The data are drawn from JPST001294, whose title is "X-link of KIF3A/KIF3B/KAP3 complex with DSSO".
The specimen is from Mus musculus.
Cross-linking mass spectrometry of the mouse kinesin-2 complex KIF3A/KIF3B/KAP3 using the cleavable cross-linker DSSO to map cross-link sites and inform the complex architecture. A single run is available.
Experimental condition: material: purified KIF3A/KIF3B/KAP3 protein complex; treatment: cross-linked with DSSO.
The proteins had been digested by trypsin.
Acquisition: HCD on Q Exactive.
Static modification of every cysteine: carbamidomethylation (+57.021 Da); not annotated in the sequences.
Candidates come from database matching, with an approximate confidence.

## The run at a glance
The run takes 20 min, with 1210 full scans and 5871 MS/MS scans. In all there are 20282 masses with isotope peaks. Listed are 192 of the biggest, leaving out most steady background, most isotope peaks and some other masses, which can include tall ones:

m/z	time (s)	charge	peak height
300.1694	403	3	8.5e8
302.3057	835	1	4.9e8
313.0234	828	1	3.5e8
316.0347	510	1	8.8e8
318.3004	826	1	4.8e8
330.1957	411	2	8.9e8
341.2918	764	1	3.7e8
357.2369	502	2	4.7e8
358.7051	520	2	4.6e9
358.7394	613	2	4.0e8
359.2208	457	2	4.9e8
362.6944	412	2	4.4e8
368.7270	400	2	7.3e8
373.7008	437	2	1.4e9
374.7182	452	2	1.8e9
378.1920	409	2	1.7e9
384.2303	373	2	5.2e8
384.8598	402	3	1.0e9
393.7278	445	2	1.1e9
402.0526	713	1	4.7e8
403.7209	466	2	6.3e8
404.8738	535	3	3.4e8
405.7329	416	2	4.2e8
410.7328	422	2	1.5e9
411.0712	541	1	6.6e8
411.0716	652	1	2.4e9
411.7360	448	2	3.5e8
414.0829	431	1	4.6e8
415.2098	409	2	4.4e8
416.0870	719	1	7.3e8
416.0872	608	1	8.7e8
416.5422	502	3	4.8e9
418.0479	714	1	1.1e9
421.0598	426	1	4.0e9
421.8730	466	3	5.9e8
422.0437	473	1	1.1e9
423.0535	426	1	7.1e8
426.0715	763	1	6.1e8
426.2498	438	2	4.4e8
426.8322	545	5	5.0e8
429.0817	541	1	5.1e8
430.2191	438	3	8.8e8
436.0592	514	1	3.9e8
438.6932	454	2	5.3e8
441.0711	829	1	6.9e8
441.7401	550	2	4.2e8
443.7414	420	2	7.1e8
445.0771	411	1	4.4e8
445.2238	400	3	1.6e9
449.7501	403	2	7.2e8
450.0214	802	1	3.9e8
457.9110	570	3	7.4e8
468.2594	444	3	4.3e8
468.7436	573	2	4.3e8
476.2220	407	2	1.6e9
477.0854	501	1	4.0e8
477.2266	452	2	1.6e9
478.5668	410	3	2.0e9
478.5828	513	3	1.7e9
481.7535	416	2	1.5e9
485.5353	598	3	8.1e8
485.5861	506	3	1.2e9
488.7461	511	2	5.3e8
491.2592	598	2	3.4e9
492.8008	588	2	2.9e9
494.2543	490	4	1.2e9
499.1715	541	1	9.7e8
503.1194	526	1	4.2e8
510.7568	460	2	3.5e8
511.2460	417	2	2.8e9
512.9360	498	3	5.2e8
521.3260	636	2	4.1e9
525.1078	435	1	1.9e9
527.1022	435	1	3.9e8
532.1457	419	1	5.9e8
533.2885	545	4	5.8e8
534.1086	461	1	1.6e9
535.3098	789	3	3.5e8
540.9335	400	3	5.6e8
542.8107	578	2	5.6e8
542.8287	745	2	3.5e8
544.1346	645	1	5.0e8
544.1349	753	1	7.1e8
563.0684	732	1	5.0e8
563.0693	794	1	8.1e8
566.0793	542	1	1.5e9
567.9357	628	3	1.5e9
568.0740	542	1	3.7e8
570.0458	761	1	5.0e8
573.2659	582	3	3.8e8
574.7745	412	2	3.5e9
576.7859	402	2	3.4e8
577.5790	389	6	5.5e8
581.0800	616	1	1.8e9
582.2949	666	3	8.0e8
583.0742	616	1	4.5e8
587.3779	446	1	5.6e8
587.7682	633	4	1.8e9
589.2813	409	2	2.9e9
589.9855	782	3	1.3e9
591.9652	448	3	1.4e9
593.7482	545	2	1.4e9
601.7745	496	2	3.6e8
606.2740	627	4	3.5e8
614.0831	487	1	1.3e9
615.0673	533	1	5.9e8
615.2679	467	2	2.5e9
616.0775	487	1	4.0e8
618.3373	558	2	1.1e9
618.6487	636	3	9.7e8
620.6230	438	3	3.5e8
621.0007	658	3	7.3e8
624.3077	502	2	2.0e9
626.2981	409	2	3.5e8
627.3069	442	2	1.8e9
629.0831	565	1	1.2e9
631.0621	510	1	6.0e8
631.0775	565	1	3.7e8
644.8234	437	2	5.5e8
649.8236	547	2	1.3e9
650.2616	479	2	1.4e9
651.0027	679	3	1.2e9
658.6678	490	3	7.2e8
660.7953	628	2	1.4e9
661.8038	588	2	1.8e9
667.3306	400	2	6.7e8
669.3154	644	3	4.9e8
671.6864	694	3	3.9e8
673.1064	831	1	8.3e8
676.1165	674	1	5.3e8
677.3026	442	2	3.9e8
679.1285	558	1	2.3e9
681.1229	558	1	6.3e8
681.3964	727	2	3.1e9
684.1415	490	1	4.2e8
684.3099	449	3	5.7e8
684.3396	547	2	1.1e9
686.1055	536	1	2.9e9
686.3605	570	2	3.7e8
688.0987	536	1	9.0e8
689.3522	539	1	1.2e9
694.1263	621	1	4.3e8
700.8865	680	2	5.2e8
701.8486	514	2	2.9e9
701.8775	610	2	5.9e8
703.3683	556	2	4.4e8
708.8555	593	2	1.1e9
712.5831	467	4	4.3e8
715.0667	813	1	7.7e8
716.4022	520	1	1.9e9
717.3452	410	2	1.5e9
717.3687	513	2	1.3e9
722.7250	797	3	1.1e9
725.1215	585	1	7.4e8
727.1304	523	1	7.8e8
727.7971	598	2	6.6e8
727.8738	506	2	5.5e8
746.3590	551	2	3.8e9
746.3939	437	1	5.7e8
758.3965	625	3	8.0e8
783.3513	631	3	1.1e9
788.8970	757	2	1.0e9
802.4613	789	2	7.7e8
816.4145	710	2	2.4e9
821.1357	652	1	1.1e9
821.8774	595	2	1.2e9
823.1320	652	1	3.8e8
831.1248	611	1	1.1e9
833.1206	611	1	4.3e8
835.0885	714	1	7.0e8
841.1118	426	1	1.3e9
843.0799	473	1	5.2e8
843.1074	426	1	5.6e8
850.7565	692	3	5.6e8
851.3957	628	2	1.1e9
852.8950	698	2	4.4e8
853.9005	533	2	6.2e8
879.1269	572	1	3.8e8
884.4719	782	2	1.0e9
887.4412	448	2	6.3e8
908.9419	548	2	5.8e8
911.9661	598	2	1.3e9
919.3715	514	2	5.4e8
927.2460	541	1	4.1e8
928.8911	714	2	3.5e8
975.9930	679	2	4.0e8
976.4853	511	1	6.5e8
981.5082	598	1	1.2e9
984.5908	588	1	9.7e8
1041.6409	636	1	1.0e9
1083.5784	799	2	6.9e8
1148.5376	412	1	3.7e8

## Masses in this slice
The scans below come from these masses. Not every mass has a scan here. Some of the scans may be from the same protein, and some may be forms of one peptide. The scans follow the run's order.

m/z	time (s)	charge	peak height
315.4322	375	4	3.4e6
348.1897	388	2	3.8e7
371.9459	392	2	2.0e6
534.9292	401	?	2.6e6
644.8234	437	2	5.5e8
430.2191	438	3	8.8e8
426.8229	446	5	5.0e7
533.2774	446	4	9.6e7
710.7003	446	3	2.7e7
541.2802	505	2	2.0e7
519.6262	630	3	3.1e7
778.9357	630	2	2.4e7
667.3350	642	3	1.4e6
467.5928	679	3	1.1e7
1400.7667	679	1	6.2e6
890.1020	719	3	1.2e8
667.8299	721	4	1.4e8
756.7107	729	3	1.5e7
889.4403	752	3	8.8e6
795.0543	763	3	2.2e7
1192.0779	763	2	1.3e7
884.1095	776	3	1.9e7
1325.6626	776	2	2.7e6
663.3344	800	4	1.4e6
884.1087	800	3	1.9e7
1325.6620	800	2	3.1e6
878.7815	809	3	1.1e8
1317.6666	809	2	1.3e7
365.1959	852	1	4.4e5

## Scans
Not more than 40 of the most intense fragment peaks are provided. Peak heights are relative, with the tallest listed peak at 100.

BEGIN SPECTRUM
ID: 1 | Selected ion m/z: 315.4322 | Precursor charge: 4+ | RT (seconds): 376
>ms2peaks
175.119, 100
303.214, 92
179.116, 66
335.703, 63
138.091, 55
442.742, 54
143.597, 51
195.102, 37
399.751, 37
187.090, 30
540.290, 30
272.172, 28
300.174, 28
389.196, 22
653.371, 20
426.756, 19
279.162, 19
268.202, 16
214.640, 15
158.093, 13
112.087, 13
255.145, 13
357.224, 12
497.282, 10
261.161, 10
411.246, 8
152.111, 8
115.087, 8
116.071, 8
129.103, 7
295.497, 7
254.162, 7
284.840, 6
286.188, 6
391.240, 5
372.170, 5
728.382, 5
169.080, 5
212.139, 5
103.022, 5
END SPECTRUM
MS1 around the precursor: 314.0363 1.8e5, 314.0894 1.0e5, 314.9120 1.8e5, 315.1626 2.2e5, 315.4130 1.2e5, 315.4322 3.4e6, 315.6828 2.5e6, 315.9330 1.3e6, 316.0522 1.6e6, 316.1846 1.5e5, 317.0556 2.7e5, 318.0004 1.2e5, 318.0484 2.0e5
Annotation: 175.119 -> y1 +R, 272.172 -> y2 +P, 214.640 -> y3(2+) +R, 279.162 -> y4(2+) +E, 335.703 -> y5(2+) +L, 399.751 -> y6(2+) +K, 158.093 -> y1-NH3, 254.162 -> y2-H2O, 255.145 -> y2-NH3, 411.246 -> y3-NH3, 540.290 -> y4-NH3, 653.371 -> y5-NH3, 391.240 -> y6-NH3(2+), 112.087 -> imm(R-NH3)
Call: QSLMKLERPR with an M+1 precursor
How sure: 0.85
Also possible: nothing close

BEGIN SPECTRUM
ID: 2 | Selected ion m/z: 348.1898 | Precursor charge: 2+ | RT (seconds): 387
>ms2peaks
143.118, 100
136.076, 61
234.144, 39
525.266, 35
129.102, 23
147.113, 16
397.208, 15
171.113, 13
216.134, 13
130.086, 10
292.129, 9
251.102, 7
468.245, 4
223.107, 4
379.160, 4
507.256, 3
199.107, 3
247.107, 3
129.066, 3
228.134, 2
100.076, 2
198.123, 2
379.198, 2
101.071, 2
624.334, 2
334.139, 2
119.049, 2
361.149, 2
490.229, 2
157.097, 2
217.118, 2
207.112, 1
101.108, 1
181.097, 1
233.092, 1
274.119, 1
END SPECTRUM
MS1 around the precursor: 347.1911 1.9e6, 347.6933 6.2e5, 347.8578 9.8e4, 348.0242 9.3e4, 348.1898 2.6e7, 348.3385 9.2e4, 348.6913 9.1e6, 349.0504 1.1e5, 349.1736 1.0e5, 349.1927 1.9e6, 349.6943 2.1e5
Annotation: 147.113 -> y1 +K, 234.144 -> y2 +S, 397.208 -> y3 +Y, 468.245 -> y4 +A, 525.266 -> y5 +G, 624.334 -> y6 +V, 171.113 -> b2 +AV, 228.134 -> b3 +G, 129.102 -> y1-H2O, 130.086 -> y1-NH3, 216.134 -> y2-H2O, 217.118 -> y2-NH3, 379.198 -> y3-H2O, 507.256 -> y5-H2O, 143.118 -> a2, 101.071 -> internal GA-CO, 129.066 -> internal GA, 157.097 -> internal VG, 223.107 -> internal YS-CO, 233.092 -> internal YS-H2O, 251.102 -> internal YS, 292.129 -> internal GAY, 379.160 -> internal GAYS, 101.108 -> imm(K), 136.076 -> imm(Y)
Call: AVGAYSK
How sure: 0.95
Also possible: nothing close

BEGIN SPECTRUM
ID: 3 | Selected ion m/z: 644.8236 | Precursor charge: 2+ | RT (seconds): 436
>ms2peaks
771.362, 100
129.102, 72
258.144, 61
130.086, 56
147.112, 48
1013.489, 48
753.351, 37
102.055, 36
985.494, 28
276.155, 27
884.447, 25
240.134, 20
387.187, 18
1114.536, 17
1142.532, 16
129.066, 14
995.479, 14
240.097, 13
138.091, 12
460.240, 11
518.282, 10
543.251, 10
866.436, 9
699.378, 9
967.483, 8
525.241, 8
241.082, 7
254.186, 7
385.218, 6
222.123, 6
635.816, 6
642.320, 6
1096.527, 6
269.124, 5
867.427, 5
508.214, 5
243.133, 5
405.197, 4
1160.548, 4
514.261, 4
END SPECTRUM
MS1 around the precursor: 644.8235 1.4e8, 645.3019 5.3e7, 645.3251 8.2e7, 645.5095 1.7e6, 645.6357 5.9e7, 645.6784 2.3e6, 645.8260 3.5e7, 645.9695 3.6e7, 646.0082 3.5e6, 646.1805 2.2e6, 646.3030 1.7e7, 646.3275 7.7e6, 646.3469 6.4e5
Annotation: 147.112 -> y1 +K, 276.155 -> y2 +E, 405.197 -> y3 +E, 518.282 -> y4 +I, 543.251 -> b4, 771.362 -> b6 +LD, 884.447 -> b7 +I, 1013.489 -> b8 +E, 1142.532 -> b9 +E, 129.102 -> y1-H2O, 130.086 -> y1-NH3, 258.144 -> y2-H2O, 387.187 -> y3-H2O, 240.097 -> b2-H2O, 241.082 -> b2-NH3, 525.241 -> b4-H2O, 753.351 -> b6-H2O, 866.436 -> b7-H2O, 867.427 -> b7-NH3, 995.479 -> b8-H2O, 102.055 -> a1, 985.494 -> a8, 1114.536 -> a9, 635.816 -> p-H2O(2+), 243.133 -> internal IE, 385.218 -> internal RLD, 514.261 -> internal ERLD
Call: EQERLDIEEK
How sure: 0.99
Also possible: nothing close

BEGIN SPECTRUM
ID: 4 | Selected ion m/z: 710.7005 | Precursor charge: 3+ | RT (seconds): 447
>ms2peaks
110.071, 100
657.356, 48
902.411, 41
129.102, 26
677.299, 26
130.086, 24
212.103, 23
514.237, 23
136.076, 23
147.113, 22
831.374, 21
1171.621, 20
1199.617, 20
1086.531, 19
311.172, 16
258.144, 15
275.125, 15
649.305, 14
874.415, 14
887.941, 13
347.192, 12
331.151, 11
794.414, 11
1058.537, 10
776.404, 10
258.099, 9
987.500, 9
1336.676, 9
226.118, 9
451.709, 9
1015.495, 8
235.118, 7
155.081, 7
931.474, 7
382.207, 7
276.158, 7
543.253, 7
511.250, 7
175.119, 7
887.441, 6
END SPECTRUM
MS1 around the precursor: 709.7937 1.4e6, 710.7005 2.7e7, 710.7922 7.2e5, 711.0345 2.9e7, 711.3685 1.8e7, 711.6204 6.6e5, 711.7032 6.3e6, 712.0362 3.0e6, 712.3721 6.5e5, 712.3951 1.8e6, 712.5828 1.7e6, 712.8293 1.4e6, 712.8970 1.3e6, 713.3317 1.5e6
Annotation: 147.113 -> y1 +K, 276.158 -> y2 +E, 347.192 -> y3 +A, 657.356 -> y6 +PNV, 794.414 -> y7 +H, 931.474 -> y8 +H, 987.500 -> y18(2+), 514.237 -> b4, 677.299 -> b5 +Y, 831.374 -> b7 +PG, 902.411 -> b8 +A, 451.709 -> b8(2+), 1015.495 -> b9 +I, 1086.531 -> b10 +A, 1199.617 -> b11 +I, 1336.676 -> b12 +H, 129.102 -> y1-H2O, 130.086 -> y1-NH3, 258.144 -> y2-H2O, 776.404 -> y7-H2O, 649.305 -> a5, 874.415 -> a8, 1058.537 -> a10, 1171.621 -> a11, 155.081 -> internal PG, 212.103 -> internal PN, 226.118 -> internal PGA, 235.118 -> internal HP, 275.125 -> internal HH, 311.172 -> internal PNV, 382.207 -> internal PNVA, 511.250 -> internal PNVAE, 110.071 -> imm(H), 136.076 -> imm(Y)
Call: RDQNYPGAIAIHHPNVAEK
How sure: 0.99
Also possible: nothing close

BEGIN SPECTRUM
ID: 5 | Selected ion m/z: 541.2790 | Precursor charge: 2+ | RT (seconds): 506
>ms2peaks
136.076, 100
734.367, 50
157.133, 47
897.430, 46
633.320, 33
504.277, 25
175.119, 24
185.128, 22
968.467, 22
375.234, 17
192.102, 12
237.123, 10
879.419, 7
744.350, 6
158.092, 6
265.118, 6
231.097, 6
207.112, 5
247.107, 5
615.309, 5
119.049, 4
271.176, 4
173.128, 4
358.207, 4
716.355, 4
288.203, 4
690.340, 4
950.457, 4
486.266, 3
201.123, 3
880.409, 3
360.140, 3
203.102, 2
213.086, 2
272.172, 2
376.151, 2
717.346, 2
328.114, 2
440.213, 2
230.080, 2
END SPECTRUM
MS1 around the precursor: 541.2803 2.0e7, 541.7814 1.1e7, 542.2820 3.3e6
Annotation: 175.119 -> y1 +R, 288.203 -> y2 +L, 375.234 -> y3 +S, 504.277 -> y4 +E, 633.320 -> y5 +E, 734.367 -> y6 +T, 897.430 -> y7 +Y, 968.467 -> y8 +A, 185.128 -> b2 +LA, 158.092 -> y1-NH3, 271.176 -> y2-NH3, 358.207 -> y3-NH3, 486.266 -> y4-H2O, 615.309 -> y5-H2O, 716.355 -> y6-H2O, 717.346 -> y6-NH3, 879.419 -> y7-H2O, 880.409 -> y7-NH3, 440.213 -> y7-H2O(2+), 950.457 -> y8-H2O, 157.133 -> a2, 173.128 -> internal SL-CO, 201.123 -> internal SL, 203.102 -> internal TE-CO, 213.086 -> internal TE-H2O, 231.097 -> internal TE, 237.123 -> internal YT-CO, 247.107 -> internal YT-H2O, 265.118 -> internal YT, 360.140 -> internal TEE, 136.076 -> imm(Y)
Call: LAYTEESLR
How sure: 0.99
Also possible: nothing close

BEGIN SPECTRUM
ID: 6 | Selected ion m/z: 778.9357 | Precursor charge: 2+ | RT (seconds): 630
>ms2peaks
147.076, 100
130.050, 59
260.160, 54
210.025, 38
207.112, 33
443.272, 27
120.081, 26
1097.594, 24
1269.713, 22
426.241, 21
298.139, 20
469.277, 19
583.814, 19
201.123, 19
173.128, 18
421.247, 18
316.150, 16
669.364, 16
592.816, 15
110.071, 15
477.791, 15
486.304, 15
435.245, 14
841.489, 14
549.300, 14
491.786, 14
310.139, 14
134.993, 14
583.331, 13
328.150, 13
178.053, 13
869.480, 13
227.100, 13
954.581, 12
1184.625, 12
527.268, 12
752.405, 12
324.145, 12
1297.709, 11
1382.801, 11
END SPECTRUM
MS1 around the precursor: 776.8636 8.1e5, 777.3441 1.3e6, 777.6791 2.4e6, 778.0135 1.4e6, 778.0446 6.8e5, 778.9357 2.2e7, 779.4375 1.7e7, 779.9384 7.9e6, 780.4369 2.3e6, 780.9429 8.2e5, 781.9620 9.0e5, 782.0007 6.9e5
Annotation: 147.076 -> y1 +Q, 260.160 -> y2 +L, 443.272 -> b4, 669.364 -> b6 +PE, 869.480 -> b8 +TV, 435.245 -> b8(2+), 491.786 -> b9(2+) +I, 1097.594 -> b10 +D, 549.300 -> b10(2+), 1184.625 -> b11 +S, 592.816 -> b11(2+), 1297.709 -> b12 +L, 130.050 -> y1-NH3, 426.241 -> b4-NH3, 752.405 -> b7-H2O, 583.814 -> b11-H2O(2+), 841.489 -> a8, 1269.713 -> a12, 173.128 -> internal TV-CO, 201.123 -> internal TV, 227.100 -> internal PE, 298.139 -> internal IDS-H2O, 310.139 -> internal PET-H2O, 316.150 -> internal IDS, 328.150 -> internal PET
Call: RSAKPETVIDSLLQ
How sure: 0.99
Also possible: nothing close

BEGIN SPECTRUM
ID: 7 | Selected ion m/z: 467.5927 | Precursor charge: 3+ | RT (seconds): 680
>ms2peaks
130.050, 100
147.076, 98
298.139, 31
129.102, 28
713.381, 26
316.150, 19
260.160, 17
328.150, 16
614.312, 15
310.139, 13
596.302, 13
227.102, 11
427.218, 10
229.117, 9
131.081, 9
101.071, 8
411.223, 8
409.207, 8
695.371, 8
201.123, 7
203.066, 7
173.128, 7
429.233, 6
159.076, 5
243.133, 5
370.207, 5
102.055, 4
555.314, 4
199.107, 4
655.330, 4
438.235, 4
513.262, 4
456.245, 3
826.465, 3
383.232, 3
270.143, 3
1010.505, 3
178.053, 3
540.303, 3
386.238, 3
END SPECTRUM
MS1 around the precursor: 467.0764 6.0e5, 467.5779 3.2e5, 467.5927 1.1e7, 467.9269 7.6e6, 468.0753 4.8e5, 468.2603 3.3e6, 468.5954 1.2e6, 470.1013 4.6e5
Compared with scan 6, the neutral mass is about 156.10 Da lighter. Recurring here: that scan's y1 and y2. Shifted by that mass: that scan's b6 to 513.262 (b5 here), b8 to 713.381 (b7 here).
Annotation: 147.076 -> y1 +Q, 260.160 -> y2 +L, 159.076 -> b2 +SA, 513.262 -> b5 +KPE, 614.312 -> b6 +T, 713.381 -> b7 +V, 826.465 -> b8 +I, 130.050 -> y1-NH3, 243.133 -> y2-NH3, 270.143 -> b3-NH3, 596.302 -> b6-H2O, 695.371 -> b7-H2O, 1010.505 -> b10-H2O, 131.081 -> a2, 173.128 -> internal TV-CO, 199.107 -> internal PE-CO, 201.123 -> internal TV, 203.066 -> internal DS, 227.102 -> internal PE, 229.117 -> internal ID, 298.139 -> internal IDS-H2O, 310.139 -> internal PET-H2O, 316.150 -> internal IDS, 328.150 -> internal PET, 427.218 -> internal PETV, 429.233 -> internal TVID, 456.245 -> internal KPET, 540.303 -> internal PETVI, 655.330 -> internal PETVID, 101.071 -> imm(Q), 102.055 -> imm(E)
Call: SAKPETVIDSLLQ
How sure: 0.99
Also possible: nothing close

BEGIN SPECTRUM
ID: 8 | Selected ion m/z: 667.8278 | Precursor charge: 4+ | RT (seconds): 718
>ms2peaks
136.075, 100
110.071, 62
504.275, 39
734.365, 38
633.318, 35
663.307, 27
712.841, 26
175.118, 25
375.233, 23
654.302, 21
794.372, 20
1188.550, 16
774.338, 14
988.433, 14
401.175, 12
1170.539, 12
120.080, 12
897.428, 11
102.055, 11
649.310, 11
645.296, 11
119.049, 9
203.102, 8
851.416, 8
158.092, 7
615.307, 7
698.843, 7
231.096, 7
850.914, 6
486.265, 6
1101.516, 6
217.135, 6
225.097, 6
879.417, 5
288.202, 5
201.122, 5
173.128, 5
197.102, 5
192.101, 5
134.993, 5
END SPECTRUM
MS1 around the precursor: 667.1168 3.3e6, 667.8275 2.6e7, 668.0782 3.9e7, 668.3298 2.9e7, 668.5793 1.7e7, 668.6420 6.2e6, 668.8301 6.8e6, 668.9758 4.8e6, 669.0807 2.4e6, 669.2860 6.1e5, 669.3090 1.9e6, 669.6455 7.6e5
Compared with scan 5, the neutral mass is about 1586.74 Da heavier. The peaks in common include scan 5's y1, y2, y3, y4, y5, y6 and y7.
Annotation: 175.118 -> y1 +R, 288.202 -> y2 +L, 375.233 -> y3 +S, 504.275 -> y4 +E, 633.318 -> y5 +E, 734.365 -> y6 +T, 897.428 -> y7 +Y, 401.175 -> b3 +ERD, 645.296 -> b5 +PF, 774.338 -> b6 +E, 988.433 -> b8 +VD, 1101.516 -> b9 +L, 1188.550 -> b10 +S, 663.307 -> b11(2+) +H, 712.841 -> b12(2+) +V, 794.372 -> b13(2+) +Y, 850.914 -> b14(2+) +L, 158.092 -> y1-NH3, 486.265 -> y4-H2O, 615.307 -> y5-H2O, 879.417 -> y7-H2O, 1170.539 -> b10-H2O, 654.302 -> b11-H2O(2+), 102.055 -> a1, 173.128 -> internal LS-CO, 197.102 -> internal SH-CO, 201.122 -> internal LS, 203.102 -> internal TE-CO, 225.097 -> internal SH, 231.096 -> internal TE, 110.071 -> imm(H), 120.080 -> imm(F), 136.075 -> imm(Y), 851.416 -> b14(2+) isotope
Call: ERDPFEVDLSHVYLAYTEESLR
How sure: 0.99
Also possible: nothing close

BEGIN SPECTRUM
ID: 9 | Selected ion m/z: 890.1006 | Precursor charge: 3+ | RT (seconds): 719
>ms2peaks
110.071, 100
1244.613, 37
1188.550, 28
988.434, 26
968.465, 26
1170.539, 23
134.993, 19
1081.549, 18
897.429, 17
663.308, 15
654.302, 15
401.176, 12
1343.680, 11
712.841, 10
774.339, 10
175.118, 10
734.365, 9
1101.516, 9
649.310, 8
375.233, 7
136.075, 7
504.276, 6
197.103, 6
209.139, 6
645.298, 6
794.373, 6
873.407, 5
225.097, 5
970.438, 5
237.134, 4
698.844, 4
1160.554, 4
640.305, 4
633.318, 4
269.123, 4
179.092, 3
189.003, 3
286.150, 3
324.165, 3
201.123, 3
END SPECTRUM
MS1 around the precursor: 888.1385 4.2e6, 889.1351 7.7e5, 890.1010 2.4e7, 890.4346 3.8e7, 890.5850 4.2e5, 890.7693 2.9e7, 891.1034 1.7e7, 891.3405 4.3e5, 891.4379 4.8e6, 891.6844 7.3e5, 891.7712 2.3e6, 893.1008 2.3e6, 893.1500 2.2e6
The same neutral mass as scan 8, in a different charge state and at about the same time. Recurring here: that scan's b12(2+), b13(2+), y1, y3, y4, y5, y6 and y7.
Annotation: 175.118 -> y1 +R, 375.233 -> y3 +SL, 504.276 -> y4 +E, 633.318 -> y5 +E, 734.365 -> y6 +T, 897.429 -> y7 +Y, 968.465 -> y8 +A, 1081.549 -> y9 +L, 1244.613 -> y10 +Y, 1343.680 -> y11 +V, 286.150 -> b2 +ER, 401.176 -> b3 +D, 645.298 -> b5 +PF, 774.339 -> b6 +E, 873.407 -> b7 +V, 988.434 -> b8 +D, 1101.516 -> b9 +L, 1188.550 -> b10 +S, 663.308 -> b11(2+) +H, 712.841 -> b12(2+) +V, 794.373 -> b13(2+) +Y, 269.123 -> b2-NH3, 1170.539 -> b10-H2O, 654.302 -> b11-H2O(2+), 1160.554 -> a10, 197.103 -> internal SH-CO, 201.123 -> internal LS, 209.139 -> internal HV-CO, 225.097 -> internal SH, 237.134 -> internal HV, 324.165 -> internal SHV, 110.071 -> imm(H), 136.075 -> imm(Y)
Call: ERDPFEVDLSHVYLAYTEESLR
How sure: 0.99
Also possible: nothing close

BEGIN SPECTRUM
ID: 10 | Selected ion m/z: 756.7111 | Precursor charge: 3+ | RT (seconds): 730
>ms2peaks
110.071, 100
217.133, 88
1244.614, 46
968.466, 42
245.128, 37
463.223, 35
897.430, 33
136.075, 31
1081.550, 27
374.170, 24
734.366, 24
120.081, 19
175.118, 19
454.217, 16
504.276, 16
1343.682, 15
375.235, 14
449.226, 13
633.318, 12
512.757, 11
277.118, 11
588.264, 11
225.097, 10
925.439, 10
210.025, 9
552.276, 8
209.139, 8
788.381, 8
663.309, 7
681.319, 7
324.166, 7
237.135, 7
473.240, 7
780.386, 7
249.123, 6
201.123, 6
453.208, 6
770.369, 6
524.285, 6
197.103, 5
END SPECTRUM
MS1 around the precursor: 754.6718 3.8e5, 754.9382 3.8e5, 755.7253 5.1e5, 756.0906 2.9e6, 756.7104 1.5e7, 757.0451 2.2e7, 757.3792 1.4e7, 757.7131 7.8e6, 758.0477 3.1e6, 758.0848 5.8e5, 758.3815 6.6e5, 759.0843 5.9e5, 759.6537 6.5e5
Compared with scan 9, the neutral mass is about 400.17 Da lighter. Recurring here: scan 9's y4, y5, y6, y7, y8, y9, y10 and y11. Shifted by that mass: scan 9's b5 to 245.128 (b2 here), b6 to 374.170 (b3 here), b7 to 473.240 (b4 here), b8 to 588.264 (b5 here), b10 to 788.381 (b7 here).
Annotation: 175.118 -> y1 +R, 375.235 -> y3 +SL, 504.276 -> y4 +E, 633.318 -> y5 +E, 734.366 -> y6 +T, 897.430 -> y7 +Y, 968.466 -> y8 +A, 1081.550 -> y9 +L, 1244.614 -> y10 +Y, 1343.682 -> y11 +V, 245.128 -> b2 +PF, 374.170 -> b3 +E, 473.240 -> b4 +V, 588.264 -> b5 +D, 788.381 -> b7 +LS, 925.439 -> b8 +H, 463.223 -> b8(2+), 512.757 -> b9(2+) +V, 770.369 -> b7-H2O, 454.217 -> b8-H2O(2+), 217.133 -> a2, 197.103 -> internal SH-CO, 201.123 -> internal LS, 209.139 -> internal HV-CO, 225.097 -> internal SH, 237.135 -> internal HV, 249.123 -> internal FE-CO, 277.118 -> internal FE, 324.166 -> internal SHV, 453.208 -> internal DLSH, 110.071 -> imm(H), 120.081 -> imm(F), 136.075 -> imm(Y)
Call: PFEVDLSHVYLAYTEESLR
How sure: 0.99
Also possible: nothing close

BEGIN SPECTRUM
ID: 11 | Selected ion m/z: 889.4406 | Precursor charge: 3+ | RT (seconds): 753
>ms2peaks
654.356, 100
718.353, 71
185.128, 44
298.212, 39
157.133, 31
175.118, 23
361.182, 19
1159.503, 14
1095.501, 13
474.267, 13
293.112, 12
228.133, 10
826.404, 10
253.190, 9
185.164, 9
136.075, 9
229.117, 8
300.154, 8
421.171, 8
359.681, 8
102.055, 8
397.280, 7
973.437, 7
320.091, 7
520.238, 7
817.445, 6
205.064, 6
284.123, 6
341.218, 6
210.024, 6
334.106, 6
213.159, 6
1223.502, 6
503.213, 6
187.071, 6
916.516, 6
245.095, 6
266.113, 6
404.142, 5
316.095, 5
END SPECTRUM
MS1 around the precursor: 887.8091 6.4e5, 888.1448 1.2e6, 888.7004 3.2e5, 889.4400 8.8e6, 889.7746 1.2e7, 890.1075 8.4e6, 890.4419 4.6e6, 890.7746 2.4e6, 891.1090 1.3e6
Annotation: 175.118 -> y1 +R, 361.182 -> y3 +GE, 474.267 -> y4 +L, 718.353 -> y6 +PM(ox), 359.681 -> y6(2+), 1223.502 -> y11, 185.128 -> b2 +AL, 298.212 -> b3 +I, 397.280 -> b4 +V, 817.445 -> b7 +QYE, 916.516 -> b8 +V, 654.356 -> y6-CH4SO, 826.404 -> y8-CH4SO, 973.437 -> y9-CH4SO, 1159.503 -> y11-CH4SO, 157.133 -> a2, 185.164 -> internal IV-CO, 187.071 -> internal GE, 205.064 -> internal M(ox)G, 213.159 -> internal IV, 228.133 -> internal VQ, 229.117 -> internal EV, 245.095 -> internal PM(ox), 293.112 -> internal YE, 300.154 -> internal VEA, 316.095 -> internal GEM(ox)-H2O, 320.091 -> internal M(ox)GD, 334.106 -> internal GEM(ox), 341.218 -> internal IVQ, 421.171 -> internal QYE, 520.238 -> internal VQYE, 102.055 -> imm(E), 136.075 -> imm(Y)
Call: ALIVQYEVEATILGEM(ox)GDPM(ox)LGER
How sure: 0.90
Also possible: nothing close

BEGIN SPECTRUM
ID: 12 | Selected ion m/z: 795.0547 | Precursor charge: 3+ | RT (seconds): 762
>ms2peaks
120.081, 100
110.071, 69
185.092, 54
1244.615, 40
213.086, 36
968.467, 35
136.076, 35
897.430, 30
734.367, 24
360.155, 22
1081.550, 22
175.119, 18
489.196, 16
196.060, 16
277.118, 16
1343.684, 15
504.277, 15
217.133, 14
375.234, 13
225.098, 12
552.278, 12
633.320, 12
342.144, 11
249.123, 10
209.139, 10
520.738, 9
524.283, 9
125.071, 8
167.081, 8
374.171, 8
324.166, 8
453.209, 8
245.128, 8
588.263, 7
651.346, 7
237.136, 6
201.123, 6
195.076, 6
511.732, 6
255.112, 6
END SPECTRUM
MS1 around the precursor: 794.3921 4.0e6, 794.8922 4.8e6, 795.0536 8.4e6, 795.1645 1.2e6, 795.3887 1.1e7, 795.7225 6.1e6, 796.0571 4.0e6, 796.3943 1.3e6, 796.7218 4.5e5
Against scan 10, this peptide measures about 115.03 Da heavier. Shared peaks include scan 10's y4, y5, y6, y7, y8, y9, y10 and y11. Shifted by that mass, divided by the ion's charge: that scan's b2 to 360.155 (b3 here), b3 to 489.196 (b4 here), b4 to 588.263 (b5 here), b8(2+) to 520.738 (b9(2+) here).
Annotation: 175.119 -> y1 +R, 375.234 -> y3 +SL, 504.277 -> y4 +E, 633.320 -> y5 +E, 734.367 -> y6 +T, 897.430 -> y7 +Y, 968.467 -> y8 +A, 1081.550 -> y9 +L, 1244.615 -> y10 +Y, 1343.684 -> y11 +V, 213.086 -> b2 +DP, 360.155 -> b3 +F, 489.196 -> b4 +E, 588.263 -> b5 +V, 520.738 -> b9(2+), 195.076 -> b2-H2O, 342.144 -> b3-H2O, 511.732 -> b9-H2O(2+), 185.092 -> a2, 201.123 -> internal LS, 209.139 -> internal HV-CO, 217.133 -> internal PF-CO, 225.098 -> internal SH, 237.136 -> internal HV, 245.128 -> internal PF, 249.123 -> internal FE-CO, 277.118 -> internal FE, 324.166 -> internal SHV, 374.171 -> internal PFE, 453.209 -> internal DLSH, 110.071 -> imm(H), 120.081 -> imm(F), 136.076 -> imm(Y)
Call: DPFEVDLSHVYLAYTEESLR
How sure: 0.99
Also possible: nothing close

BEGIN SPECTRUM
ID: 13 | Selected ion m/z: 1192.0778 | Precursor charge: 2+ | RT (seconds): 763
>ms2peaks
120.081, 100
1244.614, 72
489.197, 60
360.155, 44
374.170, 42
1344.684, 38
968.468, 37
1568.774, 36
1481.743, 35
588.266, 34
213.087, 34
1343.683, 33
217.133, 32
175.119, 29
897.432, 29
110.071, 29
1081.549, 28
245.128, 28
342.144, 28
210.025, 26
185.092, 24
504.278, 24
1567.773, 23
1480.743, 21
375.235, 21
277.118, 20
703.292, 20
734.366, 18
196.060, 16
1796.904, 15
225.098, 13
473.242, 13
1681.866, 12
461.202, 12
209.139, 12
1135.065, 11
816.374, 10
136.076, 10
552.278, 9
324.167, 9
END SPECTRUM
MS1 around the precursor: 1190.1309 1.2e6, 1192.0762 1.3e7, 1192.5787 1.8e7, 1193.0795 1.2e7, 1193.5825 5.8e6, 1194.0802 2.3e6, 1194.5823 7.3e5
Same neutral mass as scan 12, at another charge and at about the same time. Shared peaks include that scan's y3, y4, y6, y7, y8, y9, y10 and y11.
Annotation: 175.119 -> y1 +R, 375.235 -> y3 +SL, 504.278 -> y4 +E, 734.366 -> y6 +TE, 897.432 -> y7 +Y, 968.468 -> y8 +A, 1081.549 -> y9 +L, 1244.614 -> y10 +Y, 1343.683 -> y11 +V, 1480.743 -> y12 +H, 1567.773 -> y13 +S, 213.087 -> b2 +DP, 360.155 -> b3 +F, 489.197 -> b4 +E, 588.266 -> b5 +V, 703.292 -> b6 +D, 816.374 -> b7 +L, 342.144 -> b3-H2O, 185.092 -> a2, 461.202 -> a4, 217.133 -> internal PF-CO, 225.098 -> internal SH, 245.128 -> internal PF, 277.118 -> internal FE, 324.167 -> internal SHV, 374.170 -> internal PFE, 473.242 -> internal PFEV, 110.071 -> imm(H), 120.081 -> imm(F), 136.076 -> imm(Y), 1344.684 -> y11 isotope, 1481.743 -> y12 isotope, 1568.774 -> y13 isotope
Call: DPFEVDLSHVYLAYTEESLR
How sure: 0.99
Also possible: nothing close

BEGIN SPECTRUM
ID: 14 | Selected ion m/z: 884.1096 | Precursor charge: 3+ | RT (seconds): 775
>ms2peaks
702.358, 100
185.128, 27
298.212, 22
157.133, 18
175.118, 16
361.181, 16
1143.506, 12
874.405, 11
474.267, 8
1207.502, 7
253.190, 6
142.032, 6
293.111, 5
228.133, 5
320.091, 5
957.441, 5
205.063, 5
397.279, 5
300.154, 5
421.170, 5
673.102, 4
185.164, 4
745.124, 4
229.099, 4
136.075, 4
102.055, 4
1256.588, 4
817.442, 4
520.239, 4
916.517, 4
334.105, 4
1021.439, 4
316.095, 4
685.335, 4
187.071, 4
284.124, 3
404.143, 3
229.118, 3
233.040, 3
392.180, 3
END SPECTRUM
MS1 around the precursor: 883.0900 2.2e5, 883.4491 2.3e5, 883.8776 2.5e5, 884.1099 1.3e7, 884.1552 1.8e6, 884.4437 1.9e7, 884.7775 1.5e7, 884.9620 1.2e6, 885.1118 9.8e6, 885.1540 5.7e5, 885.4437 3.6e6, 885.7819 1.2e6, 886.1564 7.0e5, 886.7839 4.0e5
Compared with scan 11, the neutral mass is about 15.99 Da lighter. The peaks in common include that scan's b2, b3, b4, b7, b8, y1, y3 and y4. Shifted by that mass: that scan's y6 to 702.358, y11 to 1207.502.
Annotation: 175.118 -> y1 +R, 361.181 -> y3 +GE, 474.267 -> y4 +L, 702.358 -> y6 +PM, 874.405 -> y8 +GD, 1021.439 -> y9 +M(ox), 1207.502 -> y11 +GE, 185.128 -> b2 +AL, 298.212 -> b3 +I, 397.279 -> b4 +V, 817.442 -> b7 +QYE, 916.517 -> b8 +V, 685.335 -> y6-NH3, 957.441 -> y9-CH4SO, 1143.506 -> y11-CH4SO, 1256.588 -> y12-CH4SO, 157.133 -> a2, 187.071 -> internal GE, 205.063 -> internal M(ox)G, 228.133 -> internal VQ, 229.099 -> internal PM, 229.118 -> internal EV, 293.111 -> internal YE, 300.154 -> internal VEA, 316.095 -> internal GEM(ox)-H2O, 320.091 -> internal M(ox)GD, 334.105 -> internal GEM(ox), 392.180 -> internal YEV, 421.170 -> internal QYE, 520.239 -> internal VQYE, 102.055 -> imm(E), 136.075 -> imm(Y)
Call: ALIVQYEVEATILGEM(ox)GDPMLGER
How sure: 0.99
Also possible: nothing close

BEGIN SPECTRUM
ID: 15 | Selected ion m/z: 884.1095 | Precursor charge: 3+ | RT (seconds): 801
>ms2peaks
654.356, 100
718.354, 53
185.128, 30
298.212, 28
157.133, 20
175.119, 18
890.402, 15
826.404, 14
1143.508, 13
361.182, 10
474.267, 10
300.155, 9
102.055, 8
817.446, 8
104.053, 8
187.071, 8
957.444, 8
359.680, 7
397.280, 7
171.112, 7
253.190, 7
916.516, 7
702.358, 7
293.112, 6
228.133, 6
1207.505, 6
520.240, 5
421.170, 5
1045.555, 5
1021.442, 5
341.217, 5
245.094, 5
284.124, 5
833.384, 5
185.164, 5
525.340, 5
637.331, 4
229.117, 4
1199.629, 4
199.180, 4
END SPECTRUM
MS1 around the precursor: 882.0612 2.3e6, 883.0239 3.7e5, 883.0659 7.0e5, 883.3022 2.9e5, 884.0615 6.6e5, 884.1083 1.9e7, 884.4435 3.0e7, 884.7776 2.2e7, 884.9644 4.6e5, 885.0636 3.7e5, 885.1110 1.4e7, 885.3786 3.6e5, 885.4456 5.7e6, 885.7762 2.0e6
Same precursor as scan 14 and at about the same time. A modification may sit on another residue here, which would move the fragments between the two sites. Shared peaks include that scan's b4, b7, b8, y1, y3, y4, y9 and y11.
Annotation: 175.119 -> y1 +R, 361.182 -> y3 +GE, 474.267 -> y4 +L, 718.354 -> y6 +PM(ox), 359.680 -> y6(2+), 833.384 -> y7 +D, 890.402 -> y8 +G, 1021.442 -> y9 +M, 1207.505 -> y11 +GE, 185.128 -> b2 +AL, 298.212 -> b3 +I, 397.280 -> b4 +V, 525.340 -> b5 +Q, 817.446 -> b7 +YE, 916.516 -> b8 +V, 1045.555 -> b9 +E, 654.356 -> y6-CH4SO, 826.404 -> y8-CH4SO, 957.444 -> y9-CH4SO, 1143.508 -> y11-CH4SO, 1199.629 -> b11-H2O, 157.133 -> a2, 171.112 -> internal LG, 187.071 -> internal GE, 228.133 -> internal VQ, 229.117 -> internal EV, 245.094 -> internal PM(ox), 293.112 -> internal YE, 300.155 -> internal VEA, 341.217 -> internal IVQ, 421.170 -> internal QYE, 520.240 -> internal VQYE, 102.055 -> imm(E), 104.053 -> imm(M)
Call: ALIVQYEVEATILGEMGDPM(ox)LGER
How sure: 0.98
Also possible: nothing close

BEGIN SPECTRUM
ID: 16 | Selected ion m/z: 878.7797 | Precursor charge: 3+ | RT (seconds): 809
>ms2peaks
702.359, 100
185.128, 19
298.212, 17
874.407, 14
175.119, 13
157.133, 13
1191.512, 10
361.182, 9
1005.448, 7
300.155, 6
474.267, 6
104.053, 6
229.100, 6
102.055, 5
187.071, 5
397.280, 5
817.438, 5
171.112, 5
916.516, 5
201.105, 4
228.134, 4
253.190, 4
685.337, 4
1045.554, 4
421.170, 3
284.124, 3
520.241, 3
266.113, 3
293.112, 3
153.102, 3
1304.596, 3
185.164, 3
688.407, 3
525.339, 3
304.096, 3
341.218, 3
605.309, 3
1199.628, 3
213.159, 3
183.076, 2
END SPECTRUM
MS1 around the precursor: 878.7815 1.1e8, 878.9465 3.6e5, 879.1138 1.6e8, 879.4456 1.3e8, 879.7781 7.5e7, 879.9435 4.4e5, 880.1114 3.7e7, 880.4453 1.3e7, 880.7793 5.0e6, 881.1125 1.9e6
Compared with scan 15, this peptide measures about 15.99 Da lighter. Shared peaks include that scan's b4, b5, b7, b8, b9, y1, y3 and y4. Moved by the same mass: that scan's y6 to 702.359, y8 to 874.407, y9 to 1005.448, y11 to 1191.512.
Annotation: 175.119 -> y1 +R, 361.182 -> y3 +GE, 474.267 -> y4 +L, 605.309 -> y5 +M, 702.359 -> y6 +P, 874.407 -> y8 +GD, 1005.448 -> y9 +M, 1191.512 -> y11 +GE, 1304.596 -> y12 +L, 185.128 -> b2 +AL, 298.212 -> b3 +I, 397.280 -> b4 +V, 525.339 -> b5 +Q, 688.407 -> b6 +Y, 817.438 -> b7 +E, 916.516 -> b8 +V, 1045.554 -> b9 +E, 685.337 -> y6-NH3, 1199.628 -> b11-H2O, 157.133 -> a2, 171.112 -> internal LG, 185.164 -> internal IV-CO, 187.071 -> internal GE, 201.105 -> internal PM-CO, 213.159 -> internal IV, 228.134 -> internal VQ, 229.100 -> internal PM, 293.112 -> internal YE, 300.155 -> internal VEA, 304.096 -> internal MGD, 341.218 -> internal IVQ, 421.170 -> internal QYE, 520.241 -> internal VQYE, 102.055 -> imm(E), 104.053 -> imm(M)
Call: ALIVQYEVEATILGEMGDPMLGER
How sure: 0.99
Also possible: nothing close

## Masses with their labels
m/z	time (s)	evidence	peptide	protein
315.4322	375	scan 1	QSLMKLERPR with an M+1 precursor	Kif3a
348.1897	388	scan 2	AVGAYSK	Protease 1 (P15636) of Achromobacter lyticus, a contaminant
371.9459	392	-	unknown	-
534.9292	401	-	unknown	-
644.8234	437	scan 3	EQERLDIEEK	Kif3a
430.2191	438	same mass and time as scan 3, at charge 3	EQERLDIEEK	Kif3a
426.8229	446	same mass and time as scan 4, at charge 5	RDQNYPGAIAIHHPNVAEK	Protease 1 (P15636) of Achromobacter lyticus, a contaminant
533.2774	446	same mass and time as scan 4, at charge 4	RDQNYPGAIAIHHPNVAEK	Protease 1 (P15636) of Achromobacter lyticus, a contaminant
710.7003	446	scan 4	RDQNYPGAIAIHHPNVAEK	Protease 1 (P15636) of Achromobacter lyticus, a contaminant
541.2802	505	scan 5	LAYTEESLR	Kif3a
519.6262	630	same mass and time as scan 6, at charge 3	RSAKPETVIDSLLQ	Kif3a
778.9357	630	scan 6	RSAKPETVIDSLLQ	Kif3a
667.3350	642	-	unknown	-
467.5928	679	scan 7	SAKPETVIDSLLQ	Kif3a
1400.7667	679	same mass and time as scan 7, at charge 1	SAKPETVIDSLLQ	Kif3a
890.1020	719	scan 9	ERDPFEVDLSHVYLAYTEESLR	Kif3a
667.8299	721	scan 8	ERDPFEVDLSHVYLAYTEESLR	Kif3a
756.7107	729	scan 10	PFEVDLSHVYLAYTEESLR	Kif3a
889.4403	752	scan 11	ALIVQYEVEATILGEM(ox)GDPM(ox)LGER	Kifap3
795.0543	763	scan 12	DPFEVDLSHVYLAYTEESLR	Kif3a
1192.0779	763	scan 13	DPFEVDLSHVYLAYTEESLR	Kif3a
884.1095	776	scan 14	ALIVQYEVEATILGEM(ox)GDPMLGER	Kifap3
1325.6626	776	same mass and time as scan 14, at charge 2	ALIVQYEVEATILGEM(ox)GDPMLGER	Kifap3
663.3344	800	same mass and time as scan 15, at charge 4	ALIVQYEVEATILGEMGDPM(ox)LGER	Kifap3
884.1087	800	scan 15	ALIVQYEVEATILGEMGDPM(ox)LGER	Kifap3
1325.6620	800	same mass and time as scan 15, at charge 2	ALIVQYEVEATILGEMGDPM(ox)LGER	Kifap3
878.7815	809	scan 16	ALIVQYEVEATILGEMGDPMLGER	Kifap3
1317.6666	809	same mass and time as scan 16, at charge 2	ALIVQYEVEATILGEMGDPMLGER	Kifap3
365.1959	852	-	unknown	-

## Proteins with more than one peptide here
- Scans 1, 3, 5, 6, 7, 8, 9, 10, 12 and 13: 8 peptides of Kinesin-like protein KIF3A (Kif3a, P28741). These scans cover residues 524-533, 642-673 and 688-701 of its 701 residues.
- Scans 2 and 4: 2 peptides of Protease 1 (P15636, Achromobacter lyticus), a common contaminant. These scans cover residues 229-235 and 342-360 of its 653 residues.